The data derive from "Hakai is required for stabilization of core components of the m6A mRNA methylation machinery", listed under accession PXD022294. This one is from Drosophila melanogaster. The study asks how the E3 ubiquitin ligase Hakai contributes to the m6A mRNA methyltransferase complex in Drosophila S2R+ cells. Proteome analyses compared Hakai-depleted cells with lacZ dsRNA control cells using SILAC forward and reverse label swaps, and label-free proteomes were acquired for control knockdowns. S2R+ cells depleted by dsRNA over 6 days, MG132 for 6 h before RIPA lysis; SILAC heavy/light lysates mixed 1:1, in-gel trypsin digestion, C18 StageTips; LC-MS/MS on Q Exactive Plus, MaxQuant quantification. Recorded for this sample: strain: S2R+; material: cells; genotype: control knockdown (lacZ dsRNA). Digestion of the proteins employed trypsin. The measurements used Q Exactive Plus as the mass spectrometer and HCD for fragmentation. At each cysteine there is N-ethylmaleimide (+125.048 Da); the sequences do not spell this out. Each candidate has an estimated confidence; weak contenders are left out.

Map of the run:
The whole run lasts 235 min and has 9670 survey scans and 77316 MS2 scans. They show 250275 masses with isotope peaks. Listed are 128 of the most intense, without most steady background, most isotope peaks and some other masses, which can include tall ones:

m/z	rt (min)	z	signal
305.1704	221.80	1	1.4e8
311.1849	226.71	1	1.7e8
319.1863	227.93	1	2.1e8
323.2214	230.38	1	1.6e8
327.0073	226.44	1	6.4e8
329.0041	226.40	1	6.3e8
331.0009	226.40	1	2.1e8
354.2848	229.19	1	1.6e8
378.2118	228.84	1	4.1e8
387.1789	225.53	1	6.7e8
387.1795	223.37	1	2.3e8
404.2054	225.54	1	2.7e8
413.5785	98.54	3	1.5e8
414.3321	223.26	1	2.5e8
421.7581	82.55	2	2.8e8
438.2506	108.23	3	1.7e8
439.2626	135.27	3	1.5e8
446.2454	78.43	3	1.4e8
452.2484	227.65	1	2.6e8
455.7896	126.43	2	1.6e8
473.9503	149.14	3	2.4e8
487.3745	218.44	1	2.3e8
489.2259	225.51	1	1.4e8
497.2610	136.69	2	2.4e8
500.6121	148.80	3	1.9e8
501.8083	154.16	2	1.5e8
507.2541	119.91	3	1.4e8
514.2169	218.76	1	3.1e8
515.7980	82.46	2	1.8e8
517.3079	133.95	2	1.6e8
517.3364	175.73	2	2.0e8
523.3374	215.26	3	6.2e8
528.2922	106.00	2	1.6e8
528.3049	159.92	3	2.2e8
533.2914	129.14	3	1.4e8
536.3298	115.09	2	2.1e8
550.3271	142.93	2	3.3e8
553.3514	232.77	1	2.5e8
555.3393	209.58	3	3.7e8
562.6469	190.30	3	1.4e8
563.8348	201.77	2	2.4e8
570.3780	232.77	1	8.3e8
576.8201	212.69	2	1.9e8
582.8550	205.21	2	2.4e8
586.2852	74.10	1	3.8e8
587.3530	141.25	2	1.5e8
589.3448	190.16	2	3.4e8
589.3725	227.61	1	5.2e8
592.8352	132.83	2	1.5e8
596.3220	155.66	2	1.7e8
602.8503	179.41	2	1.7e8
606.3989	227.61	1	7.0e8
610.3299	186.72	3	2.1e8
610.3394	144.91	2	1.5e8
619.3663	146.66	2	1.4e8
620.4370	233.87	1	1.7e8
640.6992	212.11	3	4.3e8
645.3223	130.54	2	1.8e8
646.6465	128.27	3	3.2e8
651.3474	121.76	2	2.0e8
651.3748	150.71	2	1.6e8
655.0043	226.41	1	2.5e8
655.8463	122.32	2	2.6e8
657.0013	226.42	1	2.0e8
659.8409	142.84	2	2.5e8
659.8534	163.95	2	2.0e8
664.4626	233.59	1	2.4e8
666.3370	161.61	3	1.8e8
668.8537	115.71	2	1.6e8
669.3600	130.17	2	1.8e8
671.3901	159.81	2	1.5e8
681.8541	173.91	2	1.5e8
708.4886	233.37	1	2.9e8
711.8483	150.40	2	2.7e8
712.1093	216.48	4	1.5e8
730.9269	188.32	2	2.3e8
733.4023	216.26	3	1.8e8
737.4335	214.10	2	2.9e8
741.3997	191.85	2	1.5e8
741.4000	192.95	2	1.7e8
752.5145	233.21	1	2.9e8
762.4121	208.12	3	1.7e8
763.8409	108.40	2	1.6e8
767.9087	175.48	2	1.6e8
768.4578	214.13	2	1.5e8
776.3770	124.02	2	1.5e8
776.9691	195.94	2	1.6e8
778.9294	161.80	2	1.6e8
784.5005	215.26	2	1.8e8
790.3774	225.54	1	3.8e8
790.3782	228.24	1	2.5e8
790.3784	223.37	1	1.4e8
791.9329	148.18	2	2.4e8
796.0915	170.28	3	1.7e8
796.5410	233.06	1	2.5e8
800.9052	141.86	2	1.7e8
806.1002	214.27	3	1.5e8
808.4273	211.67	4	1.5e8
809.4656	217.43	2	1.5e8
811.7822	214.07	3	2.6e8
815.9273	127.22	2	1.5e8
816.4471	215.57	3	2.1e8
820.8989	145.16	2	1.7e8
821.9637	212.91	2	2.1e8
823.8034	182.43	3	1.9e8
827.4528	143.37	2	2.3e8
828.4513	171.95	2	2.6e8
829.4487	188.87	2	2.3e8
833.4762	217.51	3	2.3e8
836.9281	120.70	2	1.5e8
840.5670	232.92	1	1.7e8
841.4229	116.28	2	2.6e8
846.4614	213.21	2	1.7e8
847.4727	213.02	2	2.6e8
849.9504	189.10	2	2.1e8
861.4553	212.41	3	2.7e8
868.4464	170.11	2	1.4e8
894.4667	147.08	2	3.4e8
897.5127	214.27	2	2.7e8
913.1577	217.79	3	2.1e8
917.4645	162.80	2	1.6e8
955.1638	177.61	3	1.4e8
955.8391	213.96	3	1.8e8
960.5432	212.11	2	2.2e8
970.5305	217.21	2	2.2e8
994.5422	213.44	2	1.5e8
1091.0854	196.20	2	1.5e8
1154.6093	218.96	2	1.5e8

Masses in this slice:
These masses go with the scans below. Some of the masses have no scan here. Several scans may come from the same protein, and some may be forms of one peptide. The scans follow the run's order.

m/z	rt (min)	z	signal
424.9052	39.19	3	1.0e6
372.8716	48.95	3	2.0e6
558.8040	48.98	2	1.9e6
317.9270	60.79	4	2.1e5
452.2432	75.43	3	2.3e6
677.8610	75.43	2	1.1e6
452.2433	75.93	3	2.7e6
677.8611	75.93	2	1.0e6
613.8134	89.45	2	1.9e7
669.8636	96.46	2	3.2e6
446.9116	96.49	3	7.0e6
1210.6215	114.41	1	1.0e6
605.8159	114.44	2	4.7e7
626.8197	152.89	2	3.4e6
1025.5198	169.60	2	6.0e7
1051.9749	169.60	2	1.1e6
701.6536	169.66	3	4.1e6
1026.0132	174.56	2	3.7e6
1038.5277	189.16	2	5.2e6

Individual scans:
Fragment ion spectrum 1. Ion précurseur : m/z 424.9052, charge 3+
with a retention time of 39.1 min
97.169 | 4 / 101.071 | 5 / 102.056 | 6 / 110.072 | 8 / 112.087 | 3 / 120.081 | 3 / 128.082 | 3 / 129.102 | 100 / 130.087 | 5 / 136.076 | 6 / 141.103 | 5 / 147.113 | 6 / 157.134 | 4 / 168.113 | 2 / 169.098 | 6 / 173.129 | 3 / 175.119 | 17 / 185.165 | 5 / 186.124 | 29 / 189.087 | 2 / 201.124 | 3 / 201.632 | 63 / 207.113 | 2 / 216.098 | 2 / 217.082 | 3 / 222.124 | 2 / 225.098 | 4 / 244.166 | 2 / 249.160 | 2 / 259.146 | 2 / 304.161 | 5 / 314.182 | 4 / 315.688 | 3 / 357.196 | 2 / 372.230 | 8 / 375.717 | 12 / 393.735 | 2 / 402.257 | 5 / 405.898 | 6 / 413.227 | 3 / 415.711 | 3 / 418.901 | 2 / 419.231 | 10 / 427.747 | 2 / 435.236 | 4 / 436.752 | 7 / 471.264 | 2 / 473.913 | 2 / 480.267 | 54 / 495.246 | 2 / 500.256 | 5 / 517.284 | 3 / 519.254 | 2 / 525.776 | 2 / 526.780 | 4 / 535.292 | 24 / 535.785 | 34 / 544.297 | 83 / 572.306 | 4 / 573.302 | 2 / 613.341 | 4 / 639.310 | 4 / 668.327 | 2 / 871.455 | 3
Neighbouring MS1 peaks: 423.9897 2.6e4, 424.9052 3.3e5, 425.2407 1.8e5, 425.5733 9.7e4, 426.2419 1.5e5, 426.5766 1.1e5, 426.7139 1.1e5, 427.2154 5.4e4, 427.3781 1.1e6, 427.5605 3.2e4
Potential peptides:
1) GKQSELLDARR: 0.99
Peak identities: 101.071: imm(Q) | 102.056: imm(E) | 112.087: imm(R-NH3) | 168.113: b_2-H2O | 169.098: b_2-NH3 | 175.119: y_1 | 186.124: b_2 | 189.087: int(SE-CO) | 201.632: y_3^2 | 216.098: int(QS) | 217.082: int(SE) | 259.146: y_4^2 | 314.182: b_3 | 315.688: y_5^2 | 372.230: y_6^2 | 402.257: y_3 | 405.898: y_10^3 | 418.901: p-H2O^3 | 419.231: p-NH3^3 | 427.747: y_7-H2O^2 | 436.752: y_7^2 | 471.264: y_8-H2O^2 | 480.267: y_8^2 | 500.256: y_4-NH3 | 517.284: y_4 | 535.292: y_9-H2O^2 | 535.785: y_9-NH3^2 | 544.297: y_9^2 | 613.341: y_5-NH3 | 871.455: b_8

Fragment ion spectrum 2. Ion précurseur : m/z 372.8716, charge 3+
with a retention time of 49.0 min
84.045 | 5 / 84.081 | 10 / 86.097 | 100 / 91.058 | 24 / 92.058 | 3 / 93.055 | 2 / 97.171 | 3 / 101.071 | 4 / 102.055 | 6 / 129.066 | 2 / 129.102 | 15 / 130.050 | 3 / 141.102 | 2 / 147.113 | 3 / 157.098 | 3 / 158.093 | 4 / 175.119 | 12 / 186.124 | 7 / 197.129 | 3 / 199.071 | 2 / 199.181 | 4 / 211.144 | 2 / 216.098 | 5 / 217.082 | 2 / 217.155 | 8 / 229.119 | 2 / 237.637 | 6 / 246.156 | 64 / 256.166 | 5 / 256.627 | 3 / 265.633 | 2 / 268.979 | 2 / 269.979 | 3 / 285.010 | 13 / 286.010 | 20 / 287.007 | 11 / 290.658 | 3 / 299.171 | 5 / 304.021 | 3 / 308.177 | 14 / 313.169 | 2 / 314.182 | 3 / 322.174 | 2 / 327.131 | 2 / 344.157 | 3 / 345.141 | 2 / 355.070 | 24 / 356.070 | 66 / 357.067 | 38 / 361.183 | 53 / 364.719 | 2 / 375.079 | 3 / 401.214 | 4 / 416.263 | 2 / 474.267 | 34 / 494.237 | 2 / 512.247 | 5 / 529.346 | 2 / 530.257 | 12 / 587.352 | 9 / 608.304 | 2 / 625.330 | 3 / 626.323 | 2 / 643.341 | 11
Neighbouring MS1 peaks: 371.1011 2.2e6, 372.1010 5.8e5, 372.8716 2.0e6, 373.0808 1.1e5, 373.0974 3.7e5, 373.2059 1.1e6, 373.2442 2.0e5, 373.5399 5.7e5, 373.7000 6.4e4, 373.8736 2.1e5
Compared with scan 1, this peptide measures about 156.10 Da lighter. Shared peaks include scan 1's b_2, b_3 and y_1. Moved by the same mass, divided by the ion's charge: that scan's y_3 to 246.156 (y_2 here), y_4 to 361.183 (y_3 here), y_5^2 to 237.637 (y_4^2 here).
Potential peptides:
1) GKQSELLDAR: 0.99
Peak identities: 84.045: imm(E-H2O) | 84.081: imm(K-NH3) | 86.097: imm(L/I) | 101.071: imm(Q) | 102.055: imm(E) | 158.093: y_1-NH3 | 175.119: y_1 | 186.124: b_2 | 199.071: int(SE-H2O) | 216.098: int(QS) | 217.082: int(SE) | 229.119: int(LD) | 237.637: y_4^2 | 246.156: y_2 | 256.627: b_5-H2O^2 | 265.633: b_5^2 | 313.169: b_6-H2O^2 | 314.182: b_3 | 322.174: b_6^2 | 327.131: int(QSE-H2O) | 344.157: y_3-NH3 | 345.141: int(QSE) | 361.183: y_3 | 401.214: b_4 | 474.267: y_4 | 512.247: b_5-H2O | 530.257: b_5 | 587.352: y_5 | 625.330: b_6-H2O | 643.341: b_6

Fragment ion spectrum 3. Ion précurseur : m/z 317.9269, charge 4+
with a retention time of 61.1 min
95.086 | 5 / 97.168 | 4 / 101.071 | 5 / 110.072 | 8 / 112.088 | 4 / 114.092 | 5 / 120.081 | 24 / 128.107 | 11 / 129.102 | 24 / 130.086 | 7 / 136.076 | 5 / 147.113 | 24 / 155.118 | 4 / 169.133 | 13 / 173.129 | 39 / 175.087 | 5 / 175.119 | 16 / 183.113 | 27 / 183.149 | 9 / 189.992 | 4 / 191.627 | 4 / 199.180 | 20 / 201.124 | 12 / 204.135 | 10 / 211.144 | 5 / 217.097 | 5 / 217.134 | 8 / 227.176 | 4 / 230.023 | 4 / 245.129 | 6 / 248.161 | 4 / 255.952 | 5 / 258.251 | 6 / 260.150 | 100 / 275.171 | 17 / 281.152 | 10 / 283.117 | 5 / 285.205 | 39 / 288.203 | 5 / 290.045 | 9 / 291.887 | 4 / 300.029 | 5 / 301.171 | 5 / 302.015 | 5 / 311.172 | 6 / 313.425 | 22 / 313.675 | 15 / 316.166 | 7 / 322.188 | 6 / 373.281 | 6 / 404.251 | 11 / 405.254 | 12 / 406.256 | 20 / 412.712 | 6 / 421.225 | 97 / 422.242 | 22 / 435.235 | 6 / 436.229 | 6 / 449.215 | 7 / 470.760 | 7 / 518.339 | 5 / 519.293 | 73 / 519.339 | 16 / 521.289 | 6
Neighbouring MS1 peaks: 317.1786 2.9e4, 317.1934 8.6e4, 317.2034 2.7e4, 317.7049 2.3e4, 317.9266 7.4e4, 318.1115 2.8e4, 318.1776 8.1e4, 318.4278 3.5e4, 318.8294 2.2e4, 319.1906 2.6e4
Potential peptides:
1) QVTVPREHFR: 0.75
Peak identities: 101.071: a_1 | 110.072: imm(H) | 112.088: imm(R-NH3) | 120.081: imm(F) | 175.119: y_1 | 281.152: y_6^3 | 311.172: b_3-H2O | 313.425: p-H2O^4 | 313.675: p-H2O^4 iso1 | 322.188: y_2 | 412.712: y_6-NH3^2 | 421.225: y_6^2 | 470.760: y_7^2 | 521.289: y_8^2

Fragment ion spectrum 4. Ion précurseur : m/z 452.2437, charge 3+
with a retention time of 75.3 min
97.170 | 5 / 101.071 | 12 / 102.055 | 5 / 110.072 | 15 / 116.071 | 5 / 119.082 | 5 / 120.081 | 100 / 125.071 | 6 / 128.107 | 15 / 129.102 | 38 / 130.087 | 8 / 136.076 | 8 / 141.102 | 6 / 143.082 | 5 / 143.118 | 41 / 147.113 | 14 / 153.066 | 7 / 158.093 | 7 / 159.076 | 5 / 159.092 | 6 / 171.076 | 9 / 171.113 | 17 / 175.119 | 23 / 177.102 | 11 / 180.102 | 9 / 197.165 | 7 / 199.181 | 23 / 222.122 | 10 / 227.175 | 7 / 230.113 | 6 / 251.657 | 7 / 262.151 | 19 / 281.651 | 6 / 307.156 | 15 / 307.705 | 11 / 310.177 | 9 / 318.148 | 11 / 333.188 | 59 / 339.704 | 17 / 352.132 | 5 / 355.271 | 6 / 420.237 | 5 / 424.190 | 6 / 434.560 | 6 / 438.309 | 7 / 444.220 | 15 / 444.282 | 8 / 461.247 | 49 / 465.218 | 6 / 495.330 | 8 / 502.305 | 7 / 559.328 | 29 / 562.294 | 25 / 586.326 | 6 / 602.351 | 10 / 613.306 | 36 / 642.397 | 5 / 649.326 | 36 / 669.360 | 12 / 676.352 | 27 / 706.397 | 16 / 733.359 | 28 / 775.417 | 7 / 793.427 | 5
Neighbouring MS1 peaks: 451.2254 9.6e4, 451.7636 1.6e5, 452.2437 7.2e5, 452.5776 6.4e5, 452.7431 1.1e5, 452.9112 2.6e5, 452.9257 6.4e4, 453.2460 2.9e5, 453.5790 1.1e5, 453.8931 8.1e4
Potential peptides:
1) KILM(+15.99)GFSTQASR: 0.99
Peak identities: 101.071: imm(Q) | 120.081: imm(F) | 158.093: y_1-NH3 | 159.076: int(AS) | 175.119: y_1 | 199.181: int(IL-CO) | 222.122: y_4-H2O^2 | 227.175: int(IL) | 230.113: int(TQ) | 251.657: b_4^2 | 262.151: y_2 | 281.651: y_5^2 | 318.148: int(LM(+15.99)G) | 333.188: y_3 | 352.132: int(M(+15.99)GF) | 355.271: b_3 | 438.309: b_4-CH4SO | 444.220: y_4-NH3 | 461.247: y_4 | 465.218: int(LM(+15.99)GF) | 495.330: b_5-CH4SO | 502.305: b_4 | 559.328: b_5 | 562.294: y_5 | 642.397: b_6-CH4SO | 649.326: y_6 | 706.397: b_6 | 775.417: b_7-H2O | 793.427: b_7

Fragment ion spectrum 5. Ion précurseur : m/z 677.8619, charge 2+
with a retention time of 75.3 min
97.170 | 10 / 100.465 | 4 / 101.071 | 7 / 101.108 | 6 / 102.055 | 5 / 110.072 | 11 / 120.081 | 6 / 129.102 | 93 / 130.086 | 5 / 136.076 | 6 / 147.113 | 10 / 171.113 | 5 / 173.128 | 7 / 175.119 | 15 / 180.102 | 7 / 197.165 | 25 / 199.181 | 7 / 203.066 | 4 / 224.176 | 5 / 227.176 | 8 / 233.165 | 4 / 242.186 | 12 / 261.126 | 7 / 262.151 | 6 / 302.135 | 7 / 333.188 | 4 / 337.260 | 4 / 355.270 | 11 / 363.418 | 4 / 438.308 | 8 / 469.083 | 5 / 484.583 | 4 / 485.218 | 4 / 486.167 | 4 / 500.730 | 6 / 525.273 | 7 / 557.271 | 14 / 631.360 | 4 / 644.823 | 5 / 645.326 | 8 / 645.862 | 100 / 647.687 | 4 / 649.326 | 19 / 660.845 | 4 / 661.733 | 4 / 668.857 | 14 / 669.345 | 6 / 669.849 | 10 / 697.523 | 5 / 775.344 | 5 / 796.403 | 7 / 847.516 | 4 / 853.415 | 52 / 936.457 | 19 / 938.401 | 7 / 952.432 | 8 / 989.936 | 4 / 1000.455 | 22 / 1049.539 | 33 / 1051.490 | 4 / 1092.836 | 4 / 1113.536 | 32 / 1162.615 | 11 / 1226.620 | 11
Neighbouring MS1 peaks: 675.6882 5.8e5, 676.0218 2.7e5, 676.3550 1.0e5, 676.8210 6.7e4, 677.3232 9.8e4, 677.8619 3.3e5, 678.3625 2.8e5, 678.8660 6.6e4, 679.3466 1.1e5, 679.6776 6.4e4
The same neutral mass as scan 4, at another charge and at about the same time. Shared peaks include that scan's b_3, y_1, y_2, y_3 and y_6.
Potential peptides:
1) KILM(+15.99)GFSTQASR: 0.99
Peak identities: 101.071: imm(Q) | 101.108: a_1 | 120.081: imm(F) | 175.119: y_1 | 224.176: b_2-H2O | 242.186: b_2 | 262.151: y_2 | 333.188: y_3 | 337.260: b_3-H2O | 355.270: b_3 | 438.308: b_4-CH4SO | 500.730: y_9^2 | 525.273: y_10-CH4SO^2 | 557.271: y_10^2 | 645.862: p-CH4SO^2 | 649.326: y_6 | 668.857: p-H2O^2 | 669.345: p-NH3^2 | 669.849: p-NH3^2 iso1 | 796.403: y_7 | 853.415: y_8 | 936.457: y_9-CH4SO | 1000.455: y_9 | 1049.539: y_10-CH4SO | 1113.536: y_10 | 1162.615: y_11-CH4SO | 1226.620: y_11

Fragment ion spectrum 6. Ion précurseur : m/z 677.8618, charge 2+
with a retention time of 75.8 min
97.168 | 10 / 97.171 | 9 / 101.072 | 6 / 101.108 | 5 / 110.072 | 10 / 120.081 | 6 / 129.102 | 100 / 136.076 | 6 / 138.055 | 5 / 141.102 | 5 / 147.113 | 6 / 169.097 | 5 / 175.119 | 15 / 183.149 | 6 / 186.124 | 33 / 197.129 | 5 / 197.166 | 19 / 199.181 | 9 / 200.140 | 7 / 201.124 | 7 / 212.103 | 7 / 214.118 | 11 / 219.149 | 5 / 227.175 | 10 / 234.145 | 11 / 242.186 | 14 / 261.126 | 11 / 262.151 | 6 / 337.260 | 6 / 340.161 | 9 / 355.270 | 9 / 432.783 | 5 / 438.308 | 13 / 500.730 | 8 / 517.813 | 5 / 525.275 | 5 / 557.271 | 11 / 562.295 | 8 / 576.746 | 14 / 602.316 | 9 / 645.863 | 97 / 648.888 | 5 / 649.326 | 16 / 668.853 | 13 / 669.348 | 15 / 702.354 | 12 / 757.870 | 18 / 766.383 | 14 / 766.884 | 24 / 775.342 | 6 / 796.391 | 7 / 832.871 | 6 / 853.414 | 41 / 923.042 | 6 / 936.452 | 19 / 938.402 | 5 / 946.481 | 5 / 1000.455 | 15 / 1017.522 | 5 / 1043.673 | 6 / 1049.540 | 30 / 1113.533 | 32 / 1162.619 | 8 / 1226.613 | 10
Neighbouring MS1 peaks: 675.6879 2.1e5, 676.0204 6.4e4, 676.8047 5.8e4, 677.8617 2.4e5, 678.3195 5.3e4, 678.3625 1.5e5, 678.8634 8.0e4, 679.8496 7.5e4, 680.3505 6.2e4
The same precursor as scan 5 and at about the same time. Shared peaks include scan 5's y_6, y_7, y_8, y_9, y_9^2, y_10, y_10^2 and y_11.
Potential peptides:
1) KILM(+15.99)GFSTQASR: 0.99
Peak identities: 101.072: imm(Q) | 101.108: a_1 | 120.081: imm(F) | 175.119: y_1 | 242.186: b_2 | 262.151: y_2 | 337.260: b_3-H2O | 355.270: b_3 | 438.308: b_4-CH4SO | 500.730: y_9^2 | 525.275: y_10-CH4SO^2 | 557.271: y_10^2 | 562.295: y_5 | 645.863: p-CH4SO^2 | 649.326: y_6 | 668.853: p-H2O^2 | 669.348: p-NH3^2 | 796.391: y_7 | 853.414: y_8 | 936.452: y_9-CH4SO | 1000.455: y_9 | 1049.540: y_10-CH4SO | 1113.533: y_10 | 1162.619: y_11-CH4SO | 1226.613: y_11

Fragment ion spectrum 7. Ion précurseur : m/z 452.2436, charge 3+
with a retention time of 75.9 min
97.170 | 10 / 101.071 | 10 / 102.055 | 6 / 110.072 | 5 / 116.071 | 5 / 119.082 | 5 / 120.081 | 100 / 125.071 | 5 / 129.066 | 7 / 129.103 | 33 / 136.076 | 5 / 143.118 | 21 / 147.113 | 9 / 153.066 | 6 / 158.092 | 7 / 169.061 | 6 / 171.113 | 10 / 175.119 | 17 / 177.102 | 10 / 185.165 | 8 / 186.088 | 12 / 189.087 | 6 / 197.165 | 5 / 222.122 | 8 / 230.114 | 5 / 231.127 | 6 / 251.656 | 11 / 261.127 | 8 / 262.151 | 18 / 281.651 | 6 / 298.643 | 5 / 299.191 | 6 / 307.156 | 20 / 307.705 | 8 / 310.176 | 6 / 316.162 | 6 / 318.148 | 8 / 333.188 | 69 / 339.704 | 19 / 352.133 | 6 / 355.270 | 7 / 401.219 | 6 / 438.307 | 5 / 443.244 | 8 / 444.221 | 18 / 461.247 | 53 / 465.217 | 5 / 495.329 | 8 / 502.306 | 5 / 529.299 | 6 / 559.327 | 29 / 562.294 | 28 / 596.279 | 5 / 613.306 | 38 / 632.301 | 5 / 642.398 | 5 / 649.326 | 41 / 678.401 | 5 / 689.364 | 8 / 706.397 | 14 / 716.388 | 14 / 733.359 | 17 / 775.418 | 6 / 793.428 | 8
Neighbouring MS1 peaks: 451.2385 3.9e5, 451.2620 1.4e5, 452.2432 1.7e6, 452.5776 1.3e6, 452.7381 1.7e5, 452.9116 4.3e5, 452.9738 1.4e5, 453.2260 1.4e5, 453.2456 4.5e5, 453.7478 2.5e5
The same neutral mass as scan 6, at another charge and at about the same time. Shared peaks include that scan's b_3, y_1, y_2, y_5 and y_6.
Potential peptides:
1) KILM(+15.99)GFSTQASR: 0.99
Peak identities: 101.071: imm(Q) | 120.081: imm(F) | 158.092: y_1-NH3 | 175.119: y_1 | 189.087: int(ST) | 222.122: y_4-H2O^2 | 230.114: int(TQ) | 231.127: y_4^2 | 251.656: b_4^2 | 261.127: int(LM(+15.99)) | 262.151: y_2 | 281.651: y_5^2 | 316.162: y_3-NH3 | 318.148: int(LM(+15.99)G) | 333.188: y_3 | 352.133: int(M(+15.99)GF) | 355.270: b_3 | 438.307: b_4-CH4SO | 444.221: y_4-NH3 | 461.247: y_4 | 465.217: int(LM(+15.99)GF) | 495.329: b_5-CH4SO | 502.306: b_4 | 559.327: b_5 | 562.294: y_5 | 632.301: y_6-NH3 | 642.398: b_6-CH4SO | 649.326: y_6 | 678.401: a_6 | 689.364: b_6-NH3 | 706.397: b_6 | 775.418: b_7-H2O | 793.428: b_7

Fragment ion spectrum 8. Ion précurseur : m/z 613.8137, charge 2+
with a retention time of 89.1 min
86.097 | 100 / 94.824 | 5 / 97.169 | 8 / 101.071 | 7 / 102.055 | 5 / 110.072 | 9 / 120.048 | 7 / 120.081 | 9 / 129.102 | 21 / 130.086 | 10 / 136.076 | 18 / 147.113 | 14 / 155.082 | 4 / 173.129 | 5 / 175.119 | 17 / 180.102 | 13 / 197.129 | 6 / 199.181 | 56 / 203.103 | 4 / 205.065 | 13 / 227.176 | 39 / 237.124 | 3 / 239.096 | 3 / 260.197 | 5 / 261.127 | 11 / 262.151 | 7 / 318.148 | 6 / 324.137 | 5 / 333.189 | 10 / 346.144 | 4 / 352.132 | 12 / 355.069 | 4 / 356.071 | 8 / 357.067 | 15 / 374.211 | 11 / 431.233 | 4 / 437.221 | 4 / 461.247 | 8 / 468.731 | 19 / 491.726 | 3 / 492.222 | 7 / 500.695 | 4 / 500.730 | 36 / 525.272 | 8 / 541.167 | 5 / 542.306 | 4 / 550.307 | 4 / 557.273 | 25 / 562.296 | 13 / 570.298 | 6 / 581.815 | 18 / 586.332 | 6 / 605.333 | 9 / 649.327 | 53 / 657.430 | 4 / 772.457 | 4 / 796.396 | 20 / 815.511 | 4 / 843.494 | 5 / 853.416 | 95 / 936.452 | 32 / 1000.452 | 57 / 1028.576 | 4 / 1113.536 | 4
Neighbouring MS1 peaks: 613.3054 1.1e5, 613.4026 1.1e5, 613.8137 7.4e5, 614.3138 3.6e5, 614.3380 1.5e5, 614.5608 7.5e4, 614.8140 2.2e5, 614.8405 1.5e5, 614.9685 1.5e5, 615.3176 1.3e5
Relative to scan 7, the neutral mass is about 128.10 Da lighter. Shared peaks include that scan's y_1, y_2, y_3, y_4, y_5 and y_6. Moved by the same mass: scan 7's b_3 to 227.176 (b_2 here), b_4 to 374.211 (b_3 here), b_5 to 431.233 (b_4 here).
Potential peptides:
1) ILM(+15.99)GFSTQASR: 0.99
Peak identities: 86.097: imm(L/I) | 101.071: imm(Q) | 120.081: imm(F) | 175.119: y_1 | 199.181: a_2 | 205.065: int(M(+15.99)G) | 227.176: b_2 | 261.127: int(LM(+15.99)) | 262.151: y_2 | 318.148: int(LM(+15.99)G) | 333.189: y_3 | 352.132: int(M(+15.99)GF) | 374.211: b_3 | 431.233: b_4 | 461.247: y_4 | 468.731: y_9-CH4SO^2 | 491.726: y_9-H2O^2 | 492.222: y_9-NH3^2 | 500.730: y_9^2 | 525.272: y_10-CH4SO^2 | 557.273: y_10^2 | 562.296: y_5 | 581.815: p-CH4SO^2 | 649.327: y_6 | 796.396: y_7 | 853.416: y_8 | 936.452: y_9-CH4SO | 1000.452: y_9 | 1113.536: y_10
Probable co-eluting peptide: QAGQADINVAIK, charge 2, m/z 614.34; its peaks: 147.113: y_1 | 260.197: y_2 | 657.430: y_6 | 772.457: y_7 | 843.494: y_8 | 1028.576: y_10

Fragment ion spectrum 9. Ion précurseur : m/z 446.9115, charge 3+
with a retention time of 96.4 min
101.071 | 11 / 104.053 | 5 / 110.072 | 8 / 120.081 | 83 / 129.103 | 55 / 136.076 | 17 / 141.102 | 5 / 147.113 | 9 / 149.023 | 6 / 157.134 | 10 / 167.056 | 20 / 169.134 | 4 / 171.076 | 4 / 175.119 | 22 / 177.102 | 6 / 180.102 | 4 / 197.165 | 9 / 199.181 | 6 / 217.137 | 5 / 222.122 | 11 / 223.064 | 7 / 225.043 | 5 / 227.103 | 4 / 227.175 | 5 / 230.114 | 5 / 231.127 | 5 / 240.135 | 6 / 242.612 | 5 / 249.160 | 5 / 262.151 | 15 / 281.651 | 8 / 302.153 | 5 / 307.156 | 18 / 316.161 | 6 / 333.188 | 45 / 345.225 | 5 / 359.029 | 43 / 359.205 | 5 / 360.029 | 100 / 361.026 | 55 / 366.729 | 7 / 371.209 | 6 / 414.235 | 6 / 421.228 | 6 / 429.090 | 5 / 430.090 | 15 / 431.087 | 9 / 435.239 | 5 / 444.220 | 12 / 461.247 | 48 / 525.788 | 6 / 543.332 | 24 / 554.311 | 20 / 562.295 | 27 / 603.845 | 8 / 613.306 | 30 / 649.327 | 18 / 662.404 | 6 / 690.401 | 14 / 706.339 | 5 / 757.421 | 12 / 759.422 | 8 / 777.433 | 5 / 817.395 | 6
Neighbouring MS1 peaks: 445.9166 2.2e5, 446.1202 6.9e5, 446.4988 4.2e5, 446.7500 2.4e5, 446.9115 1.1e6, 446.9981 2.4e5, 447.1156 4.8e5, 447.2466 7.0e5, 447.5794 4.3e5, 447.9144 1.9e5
Against scan 7, the neutral mass is about 16.00 Da lighter. The peaks in common include scan 7's y_1, y_2, y_3, y_4, y_4^2, y_5, y_5^2 and y_6. Moved by the same mass: that scan's b_5 to 543.332, b_6 to 690.401, b_7 to 777.433.
Potential peptides:
1) KILMGFSTQASR: 0.99
Peak identities: 101.071: imm(Q) | 104.053: imm(M) | 120.081: imm(F) | 169.134: b_3-H2O^2 | 175.119: y_1 | 222.122: y_4-H2O^2 | 231.127: y_4^2 | 262.151: y_2 | 281.651: y_5^2 | 302.153: int(LMG) | 316.161: y_3-NH3 | 333.188: y_3 | 444.220: y_4-NH3 | 461.247: y_4 | 543.332: b_5 | 562.295: y_5 | 649.327: y_6 | 662.404: a_6 | 690.401: b_6 | 759.422: b_7-H2O | 777.433: b_7

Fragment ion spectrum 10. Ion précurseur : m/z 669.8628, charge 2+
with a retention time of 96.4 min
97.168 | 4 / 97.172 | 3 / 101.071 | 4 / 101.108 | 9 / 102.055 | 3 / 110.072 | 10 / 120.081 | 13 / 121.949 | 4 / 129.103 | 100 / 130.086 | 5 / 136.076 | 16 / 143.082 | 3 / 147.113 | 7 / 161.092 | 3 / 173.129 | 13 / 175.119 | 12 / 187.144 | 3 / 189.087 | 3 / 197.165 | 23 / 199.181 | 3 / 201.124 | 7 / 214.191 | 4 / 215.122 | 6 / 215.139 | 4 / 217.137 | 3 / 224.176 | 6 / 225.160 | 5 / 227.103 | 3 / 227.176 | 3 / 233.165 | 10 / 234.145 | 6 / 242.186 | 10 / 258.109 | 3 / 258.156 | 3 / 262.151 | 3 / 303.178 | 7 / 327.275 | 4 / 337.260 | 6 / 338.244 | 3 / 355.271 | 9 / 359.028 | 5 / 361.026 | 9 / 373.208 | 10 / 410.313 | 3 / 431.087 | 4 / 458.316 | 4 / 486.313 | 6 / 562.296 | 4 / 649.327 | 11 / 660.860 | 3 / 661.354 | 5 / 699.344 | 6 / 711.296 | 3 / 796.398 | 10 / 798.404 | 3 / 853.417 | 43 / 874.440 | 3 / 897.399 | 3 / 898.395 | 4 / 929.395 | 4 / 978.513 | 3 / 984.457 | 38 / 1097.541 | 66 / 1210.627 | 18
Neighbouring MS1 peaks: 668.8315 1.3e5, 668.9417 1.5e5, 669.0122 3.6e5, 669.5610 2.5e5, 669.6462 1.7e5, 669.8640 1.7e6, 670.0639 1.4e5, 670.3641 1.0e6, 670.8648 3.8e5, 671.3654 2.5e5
Same neutral mass as scan 9, in a different charge state and at about the same time. The peaks in common include scan 9's y_1, y_2, y_5 and y_6.
Potential peptides:
1) KILMGFSTQASR: 0.99
Peak identities: 101.071: imm(Q) | 101.108: a_1 | 120.081: imm(F) | 161.092: int(ST-CO) | 175.119: y_1 | 189.087: int(ST) | 199.181: int(IL-CO) | 214.191: a_2 | 224.176: b_2-H2O | 225.160: b_2-NH3 | 227.176: int(IL) | 242.186: b_2 | 262.151: y_2 | 327.275: a_3 | 337.260: b_3-H2O | 338.244: b_3-NH3 | 355.271: b_3 | 458.316: a_4 | 486.313: b_4 | 562.296: y_5 | 649.327: y_6 | 660.860: p-H2O^2 | 661.354: p-NH3^2 | 796.398: y_7 | 853.417: y_8 | 984.457: y_9 | 1097.541: y_10 | 1210.627: y_11

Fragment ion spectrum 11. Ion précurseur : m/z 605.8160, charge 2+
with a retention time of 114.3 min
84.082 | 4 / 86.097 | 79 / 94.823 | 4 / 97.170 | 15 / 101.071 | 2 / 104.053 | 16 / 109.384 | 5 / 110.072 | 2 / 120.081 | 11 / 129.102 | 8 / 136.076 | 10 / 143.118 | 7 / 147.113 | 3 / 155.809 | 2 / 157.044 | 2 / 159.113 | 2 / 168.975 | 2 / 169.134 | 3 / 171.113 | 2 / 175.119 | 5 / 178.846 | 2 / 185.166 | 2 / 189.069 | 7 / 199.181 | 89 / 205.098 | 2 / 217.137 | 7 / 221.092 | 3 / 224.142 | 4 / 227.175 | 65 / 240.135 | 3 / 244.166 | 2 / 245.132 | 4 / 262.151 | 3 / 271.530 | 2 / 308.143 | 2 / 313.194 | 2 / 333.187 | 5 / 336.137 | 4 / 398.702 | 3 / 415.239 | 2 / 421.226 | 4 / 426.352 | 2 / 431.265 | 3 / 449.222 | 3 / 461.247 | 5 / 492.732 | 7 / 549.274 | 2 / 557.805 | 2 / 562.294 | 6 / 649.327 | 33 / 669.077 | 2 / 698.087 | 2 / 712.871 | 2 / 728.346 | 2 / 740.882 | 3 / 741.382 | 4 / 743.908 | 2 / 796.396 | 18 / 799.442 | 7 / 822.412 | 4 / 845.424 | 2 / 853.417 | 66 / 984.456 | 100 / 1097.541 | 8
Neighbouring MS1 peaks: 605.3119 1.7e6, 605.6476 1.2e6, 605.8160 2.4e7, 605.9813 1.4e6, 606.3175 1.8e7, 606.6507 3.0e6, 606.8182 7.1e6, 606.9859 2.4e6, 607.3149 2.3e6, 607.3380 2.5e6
Relative to scan 8, this peptide measures about 16.00 Da lighter. The peaks in common include that scan's b_2, y_1, y_2, y_3, y_4, y_5, y_7 and y_8. Shifted by that mass, divided by the ion's charge: scan 8's b_4 to 415.239, y_9 to 984.456, y_9^2 to 492.732, y_10 to 1097.541, y_10^2 to 549.274.
Potential peptides:
1) ILMGFSTQASR: 0.99
Peak identities: 86.097: imm(L/I) | 101.071: imm(Q) | 104.053: imm(M) | 120.081: imm(F) | 175.119: y_1 | 189.069: int(MG) | 199.181: a_2 | 205.098: int(GF) | 217.137: int(LM-CO) | 227.175: b_2 | 245.132: int(LM) | 262.151: y_2 | 333.187: y_3 | 336.137: int(MGF) | 398.702: y_7^2 | 415.239: b_4 | 449.222: int(LMGF) | 461.247: y_4 | 492.732: y_9^2 | 549.274: y_10^2 | 562.294: y_5 | 796.396: y_7 | 853.417: y_8 | 984.456: y_9 | 1097.541: y_10

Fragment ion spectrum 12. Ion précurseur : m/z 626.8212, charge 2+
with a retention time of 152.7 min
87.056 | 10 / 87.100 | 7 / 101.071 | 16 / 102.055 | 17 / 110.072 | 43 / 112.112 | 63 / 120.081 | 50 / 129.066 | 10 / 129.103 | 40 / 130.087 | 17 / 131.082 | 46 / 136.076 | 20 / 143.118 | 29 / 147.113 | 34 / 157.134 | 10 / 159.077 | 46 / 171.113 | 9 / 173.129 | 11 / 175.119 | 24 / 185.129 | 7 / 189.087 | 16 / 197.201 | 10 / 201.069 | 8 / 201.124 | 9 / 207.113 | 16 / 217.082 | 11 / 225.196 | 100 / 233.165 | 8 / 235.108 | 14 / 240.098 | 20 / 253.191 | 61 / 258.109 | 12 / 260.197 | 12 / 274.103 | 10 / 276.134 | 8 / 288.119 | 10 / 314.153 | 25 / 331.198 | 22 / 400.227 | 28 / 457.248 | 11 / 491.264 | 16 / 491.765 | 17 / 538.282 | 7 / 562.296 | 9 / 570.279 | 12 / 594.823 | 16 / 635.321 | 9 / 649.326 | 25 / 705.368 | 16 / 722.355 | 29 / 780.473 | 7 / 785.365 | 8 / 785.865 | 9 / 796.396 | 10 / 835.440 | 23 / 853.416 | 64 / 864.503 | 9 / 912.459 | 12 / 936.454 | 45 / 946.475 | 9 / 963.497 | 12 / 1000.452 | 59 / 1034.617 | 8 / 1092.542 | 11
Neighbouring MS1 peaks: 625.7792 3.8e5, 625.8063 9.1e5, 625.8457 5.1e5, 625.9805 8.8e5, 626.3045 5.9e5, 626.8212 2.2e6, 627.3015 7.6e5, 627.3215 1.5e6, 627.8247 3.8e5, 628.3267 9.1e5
Compared with scan 8, this peptide measures about 26.01 Da heavier. Shared peaks include scan 8's y_1, y_5, y_6, y_7, y_8 and y_9. Moved by the same mass: scan 8's b_2 to 253.191, b_3 to 400.227, b_4 to 457.248.
Potential peptides:
1) (+26.02)-ILM(+15.99)GFSTQASR: 0.60
Peak identities: 101.071: imm(Q) | 112.112: a_1 | 120.081: imm(F) | 175.119: y_1 | 225.196: a_2 | 253.191: b_2 | 400.227: b_3 | 457.248: b_4 | 562.296: y_5 | 594.823: p-CH4SO^2 | 649.326: y_6 | 796.396: y_7 | 853.416: y_8 | 936.454: y_9-CH4SO | 1000.452: y_9

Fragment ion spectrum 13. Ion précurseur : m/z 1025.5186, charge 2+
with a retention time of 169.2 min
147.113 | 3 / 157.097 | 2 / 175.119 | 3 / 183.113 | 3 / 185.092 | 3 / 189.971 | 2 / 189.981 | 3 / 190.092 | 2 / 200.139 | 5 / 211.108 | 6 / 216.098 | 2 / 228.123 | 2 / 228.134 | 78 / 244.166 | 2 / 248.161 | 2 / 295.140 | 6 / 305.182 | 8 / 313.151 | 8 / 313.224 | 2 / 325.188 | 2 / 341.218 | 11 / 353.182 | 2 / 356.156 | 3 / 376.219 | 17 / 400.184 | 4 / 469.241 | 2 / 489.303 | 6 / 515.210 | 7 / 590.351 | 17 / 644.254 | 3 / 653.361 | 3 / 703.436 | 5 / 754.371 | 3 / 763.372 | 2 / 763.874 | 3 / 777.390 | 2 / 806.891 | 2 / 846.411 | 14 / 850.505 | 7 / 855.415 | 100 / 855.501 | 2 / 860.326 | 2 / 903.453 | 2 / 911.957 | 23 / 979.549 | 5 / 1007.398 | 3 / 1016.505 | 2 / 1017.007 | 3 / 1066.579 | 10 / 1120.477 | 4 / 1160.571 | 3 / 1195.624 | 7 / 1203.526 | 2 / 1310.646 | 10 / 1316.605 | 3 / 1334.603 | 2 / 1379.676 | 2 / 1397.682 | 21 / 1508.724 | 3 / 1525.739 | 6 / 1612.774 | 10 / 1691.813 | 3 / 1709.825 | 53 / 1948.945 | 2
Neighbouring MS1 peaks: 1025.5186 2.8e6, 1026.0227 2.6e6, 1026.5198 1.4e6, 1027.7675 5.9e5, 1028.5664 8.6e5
Potential peptides:
1) INIPSQSDESEFITIAGTK: 0.99
Peak identities: 147.113: y_1 | 157.097: int(PS-CO) | 185.092: int(PS) | 200.139: a_2 | 211.108: b_2-NH3 | 216.098: int(SQ) | 228.134: b_2 | 248.161: y_2 | 295.140: int(PSQ-H2O) | 305.182: y_3 | 313.151: int(PSQ) | 313.224: a_3 | 325.188: int(NIP) | 341.218: b_3 | 376.219: y_4 | 400.184: int(PSQS) | 489.303: y_5 | 515.210: int(PSQSD) | 590.351: y_6 | 644.254: int(PSQSDE) | 653.361: b_6 | 703.436: y_7 | 754.371: y_14-H2O^2 | 763.372: y_14^2 | 763.874: y_14^2 iso1 | 806.891: y_15^2 | 846.411: y_16-H2O^2 | 850.505: y_8 | 855.415: b_8 | 911.957: y_17^2 | 979.549: y_9 | 1017.007: p-NH3^2 | 1066.579: y_10 | 1195.624: y_11 | 1310.646: y_12 | 1379.676: y_13-H2O | 1397.682: y_13 | 1508.724: y_14-NH3 | 1525.739: y_14 | 1612.774: y_15 | 1691.813: y_16-H2O | 1709.825: y_16

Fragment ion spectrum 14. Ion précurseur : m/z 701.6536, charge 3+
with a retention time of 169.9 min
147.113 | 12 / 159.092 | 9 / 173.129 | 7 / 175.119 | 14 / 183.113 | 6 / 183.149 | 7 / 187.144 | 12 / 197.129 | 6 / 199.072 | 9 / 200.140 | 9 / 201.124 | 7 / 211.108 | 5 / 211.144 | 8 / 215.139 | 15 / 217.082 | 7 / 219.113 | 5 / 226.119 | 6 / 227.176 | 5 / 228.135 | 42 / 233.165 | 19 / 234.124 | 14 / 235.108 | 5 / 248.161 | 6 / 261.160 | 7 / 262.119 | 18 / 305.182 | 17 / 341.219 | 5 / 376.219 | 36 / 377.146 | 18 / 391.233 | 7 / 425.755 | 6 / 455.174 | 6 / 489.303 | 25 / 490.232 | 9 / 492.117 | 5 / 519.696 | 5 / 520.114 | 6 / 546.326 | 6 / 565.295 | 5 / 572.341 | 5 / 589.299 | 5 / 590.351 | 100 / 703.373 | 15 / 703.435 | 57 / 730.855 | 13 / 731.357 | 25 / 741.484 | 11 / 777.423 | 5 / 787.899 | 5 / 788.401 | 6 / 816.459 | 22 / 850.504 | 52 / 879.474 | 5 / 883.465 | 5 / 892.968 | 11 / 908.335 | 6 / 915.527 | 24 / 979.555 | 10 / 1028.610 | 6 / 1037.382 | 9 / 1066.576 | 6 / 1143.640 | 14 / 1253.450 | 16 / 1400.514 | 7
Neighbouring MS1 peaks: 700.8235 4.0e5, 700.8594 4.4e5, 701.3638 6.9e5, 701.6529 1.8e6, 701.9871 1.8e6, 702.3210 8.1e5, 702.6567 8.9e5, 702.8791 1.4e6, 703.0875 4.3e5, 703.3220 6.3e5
Compared with scan 13, this peptide measures about 52.92 Da heavier. Shared peaks include that scan's y_3, y_4, y_5, y_6, y_7, y_8, y_9 and y_10. Shifted by that mass: that scan's b_8 to 908.335.
Potential peptides:
1) INIPSQSDESEFITIAGTK and an iron(III) ion in place of three protons (+52.911 Da), position not fixed by the fragments: 0.90
Peak identities: 147.113: y_1 | 183.149: int(IP-CO) | 187.144: int(IT-CO) | 197.129: int(IT-H2O) | 199.072: int(ES-H2O) | 200.140: a_2 | 211.108: b_2-NH3 | 211.144: int(IP) | 215.139: int(IT) | 217.082: int(ES) | 228.135: b_2 | 233.165: int(FI-CO) | 248.161: y_2 | 261.160: int(FI) | 305.182: y_3 | 341.219: b_3 | 376.219: y_4 | 425.755: y_8^2 | 489.303: y_5 | 572.341: y_6-H2O | 590.351: y_6 | 703.435: y_7 | 850.504: y_8 | 908.335: b_8 | 979.555: y_9 | 1037.382: b_9 | 1066.576: y_10 | 1253.450: b_11 | 1400.514: b_12

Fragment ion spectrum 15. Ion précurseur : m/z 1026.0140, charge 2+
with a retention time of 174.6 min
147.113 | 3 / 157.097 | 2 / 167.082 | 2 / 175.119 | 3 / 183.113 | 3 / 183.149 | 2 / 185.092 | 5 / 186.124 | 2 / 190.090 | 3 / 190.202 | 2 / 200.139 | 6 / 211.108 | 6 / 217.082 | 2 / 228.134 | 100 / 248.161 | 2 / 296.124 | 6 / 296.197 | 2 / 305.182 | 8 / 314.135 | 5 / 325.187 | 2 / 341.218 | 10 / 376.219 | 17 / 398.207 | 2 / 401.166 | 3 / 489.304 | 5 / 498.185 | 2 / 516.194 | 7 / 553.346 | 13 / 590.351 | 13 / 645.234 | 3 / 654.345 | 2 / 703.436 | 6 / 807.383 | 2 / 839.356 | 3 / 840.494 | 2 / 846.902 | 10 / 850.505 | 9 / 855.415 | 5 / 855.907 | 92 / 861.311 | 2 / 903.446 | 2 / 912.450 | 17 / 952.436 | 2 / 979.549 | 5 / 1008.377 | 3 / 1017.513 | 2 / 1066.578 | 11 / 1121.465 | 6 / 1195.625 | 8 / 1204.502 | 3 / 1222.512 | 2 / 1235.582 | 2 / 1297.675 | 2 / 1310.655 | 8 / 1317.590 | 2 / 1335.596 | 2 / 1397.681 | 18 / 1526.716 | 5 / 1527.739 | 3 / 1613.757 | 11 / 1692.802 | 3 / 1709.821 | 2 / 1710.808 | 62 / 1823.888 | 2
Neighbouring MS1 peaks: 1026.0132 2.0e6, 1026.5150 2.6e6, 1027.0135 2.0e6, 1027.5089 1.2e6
Compared with scan 13, this peptide measures about 0.99 Da heavier. Recurring here: scan 13's y_6, y_7, y_8, y_9, y_10, y_11, y_12 and y_13. Shifted by that mass, divided by the ion's charge: that scan's b_6 to 654.345, y_14 to 1526.716, y_15 to 1613.757, y_15^2 to 807.383, y_16 to 1710.808.
Potential peptides:
1) INIPSQ(+0.98)SDESEFITIAGTK: 0.99
Peak identities: 147.113: y_1 | 157.097: int(PS-CO) | 167.082: int(PS-H2O) | 185.092: int(PS) | 200.139: a_2 | 211.108: b_2-NH3 | 217.082: int(SQ(+0.98)) | 228.134: b_2 | 248.161: y_2 | 296.124: int(PSQ(+0.98)-H2O) | 305.182: y_3 | 314.135: int(PSQ(+0.98)) | 325.187: int(NIP) | 341.218: b_3 | 376.219: y_4 | 401.166: int(PSQ(+0.98)S) | 489.304: y_5 | 516.194: int(PSQ(+0.98)SD) | 590.351: y_6 | 645.234: int(PSQ(+0.98)SDE) | 654.345: b_6 | 703.436: y_7 | 807.383: y_15^2 | 846.902: y_16-H2O^2 | 850.505: y_8 | 855.907: y_16^2 | 903.446: y_17-H2O^2 | 912.450: y_17^2 | 979.549: y_9 | 1066.578: y_10 | 1195.625: y_11 | 1310.655: y_12 | 1397.681: y_13 | 1526.716: y_14 | 1613.757: y_15 | 1692.802: y_16-H2O | 1710.808: y_16 | 1823.888: y_17

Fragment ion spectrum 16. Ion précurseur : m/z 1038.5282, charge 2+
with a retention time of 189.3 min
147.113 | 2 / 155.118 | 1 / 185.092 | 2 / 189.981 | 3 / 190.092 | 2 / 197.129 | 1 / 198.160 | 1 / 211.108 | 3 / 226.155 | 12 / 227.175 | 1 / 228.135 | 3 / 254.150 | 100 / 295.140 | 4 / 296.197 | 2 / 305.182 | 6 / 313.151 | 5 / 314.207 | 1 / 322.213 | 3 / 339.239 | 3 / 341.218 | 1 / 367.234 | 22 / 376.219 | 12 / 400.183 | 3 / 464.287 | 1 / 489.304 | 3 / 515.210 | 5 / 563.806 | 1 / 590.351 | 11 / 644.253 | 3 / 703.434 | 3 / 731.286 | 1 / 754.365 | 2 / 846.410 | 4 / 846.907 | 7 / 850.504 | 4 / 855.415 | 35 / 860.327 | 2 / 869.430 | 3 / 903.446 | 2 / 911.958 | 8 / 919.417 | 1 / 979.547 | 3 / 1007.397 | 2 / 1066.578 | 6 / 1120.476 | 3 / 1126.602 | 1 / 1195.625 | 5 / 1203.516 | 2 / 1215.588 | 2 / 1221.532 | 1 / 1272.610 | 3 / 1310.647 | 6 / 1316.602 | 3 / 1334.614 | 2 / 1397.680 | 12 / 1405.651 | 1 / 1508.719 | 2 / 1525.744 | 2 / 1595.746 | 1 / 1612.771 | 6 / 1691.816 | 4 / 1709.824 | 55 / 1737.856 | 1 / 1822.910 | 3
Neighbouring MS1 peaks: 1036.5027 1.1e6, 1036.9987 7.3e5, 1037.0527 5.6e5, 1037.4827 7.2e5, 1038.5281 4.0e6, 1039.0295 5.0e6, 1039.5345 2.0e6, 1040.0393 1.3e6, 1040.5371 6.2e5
Relative to scan 13, this peptide measures about 26.02 Da heavier. Shared peaks include scan 13's y_10, y_11, y_12, y_13, y_14, y_15, y_16 and y_17^2. Shifted by that mass: scan 13's b_2 to 254.150, b_3 to 367.234.
Potential peptides:
1) (+26.02)-INIPSQSDESEFITIAGTK: 0.80
Peak identities: 147.113: y_1 | 185.092: int(PS) | 226.155: a_2 | 228.135: int(NI) | 254.150: b_2 | 295.140: int(PSQ-H2O) | 305.182: y_3 | 313.151: int(PSQ) | 339.239: a_3 | 367.234: b_3 | 376.219: y_4 | 400.183: int(PSQS) | 464.287: b_4 | 489.304: y_5 | 515.210: int(PSQSD) | 590.351: y_6 | 644.253: int(PSQSDE) | 703.434: y_7 | 754.365: y_14-H2O^2 | 846.410: y_16-H2O^2 | 846.907: y_16-NH3^2 | 850.504: y_8 | 855.415: y_16^2 | 903.446: y_17-NH3^2 | 911.958: y_17^2 | 979.547: y_9 | 1066.578: y_10 | 1195.625: y_11 | 1310.647: y_12 | 1397.680: y_13 | 1508.719: y_14-NH3 | 1525.744: y_14 | 1595.746: y_15-NH3 | 1612.771: y_15 | 1691.816: y_16-H2O | 1709.824: y_16 | 1822.910: y_17

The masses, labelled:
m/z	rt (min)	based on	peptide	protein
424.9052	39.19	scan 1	GKQSELLDARR	Dp1
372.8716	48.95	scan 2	GKQSELLDAR	Dp1
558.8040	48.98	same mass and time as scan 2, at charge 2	GKQSELLDAR	Dp1
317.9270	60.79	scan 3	QVTVPREHFR (uncertain)	Dp1, if the peptide is right
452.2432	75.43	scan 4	KILM(+15.99)GFSTQASR	Dp1
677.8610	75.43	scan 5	KILM(+15.99)GFSTQASR	Dp1
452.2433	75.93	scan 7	KILM(+15.99)GFSTQASR	Dp1
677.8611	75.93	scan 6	KILM(+15.99)GFSTQASR	Dp1
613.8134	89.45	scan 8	ILM(+15.99)GFSTQASR	Dp1
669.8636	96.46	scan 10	KILMGFSTQASR	Dp1
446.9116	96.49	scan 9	KILMGFSTQASR	Dp1
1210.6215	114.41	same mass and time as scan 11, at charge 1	ILMGFSTQASR	Dp1
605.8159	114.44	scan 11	ILMGFSTQASR	Dp1
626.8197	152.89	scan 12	(+26.02)-ILM(+15.99)GFSTQASR (uncertain)	Dp1, if the peptide is right
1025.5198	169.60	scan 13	INIPSQSDESEFITIAGTK	Dp1
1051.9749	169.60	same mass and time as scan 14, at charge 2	INIPSQSDESEFITIAGTK, carrying an iron(III) ion in place of three protons (+52.911 Da) at an undetermined site	Dp1
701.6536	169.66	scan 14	INIPSQSDESEFITIAGTK, carrying an iron(III) ion in place of three protons (+52.911 Da) at an undetermined site	Dp1
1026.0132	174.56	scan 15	INIPSQ(+0.98)SDESEFITIAGTK	Dp1
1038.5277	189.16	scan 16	(+26.02)-INIPSQSDESEFITIAGTK (uncertain)	Dp1, if the peptide is right

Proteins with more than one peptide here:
- Scans 1, 2, 4, 5, 6, 7, 8, 9, 10, 11, 13, 14 and 15: 5 peptides of Dodeca-satellite-binding protein 1, isoform A (Dp1, Q7KN75). These scans cover residues 149-171 and 202-220 of its 1301 residues. Scans 3, 12 and 16 may belong here too.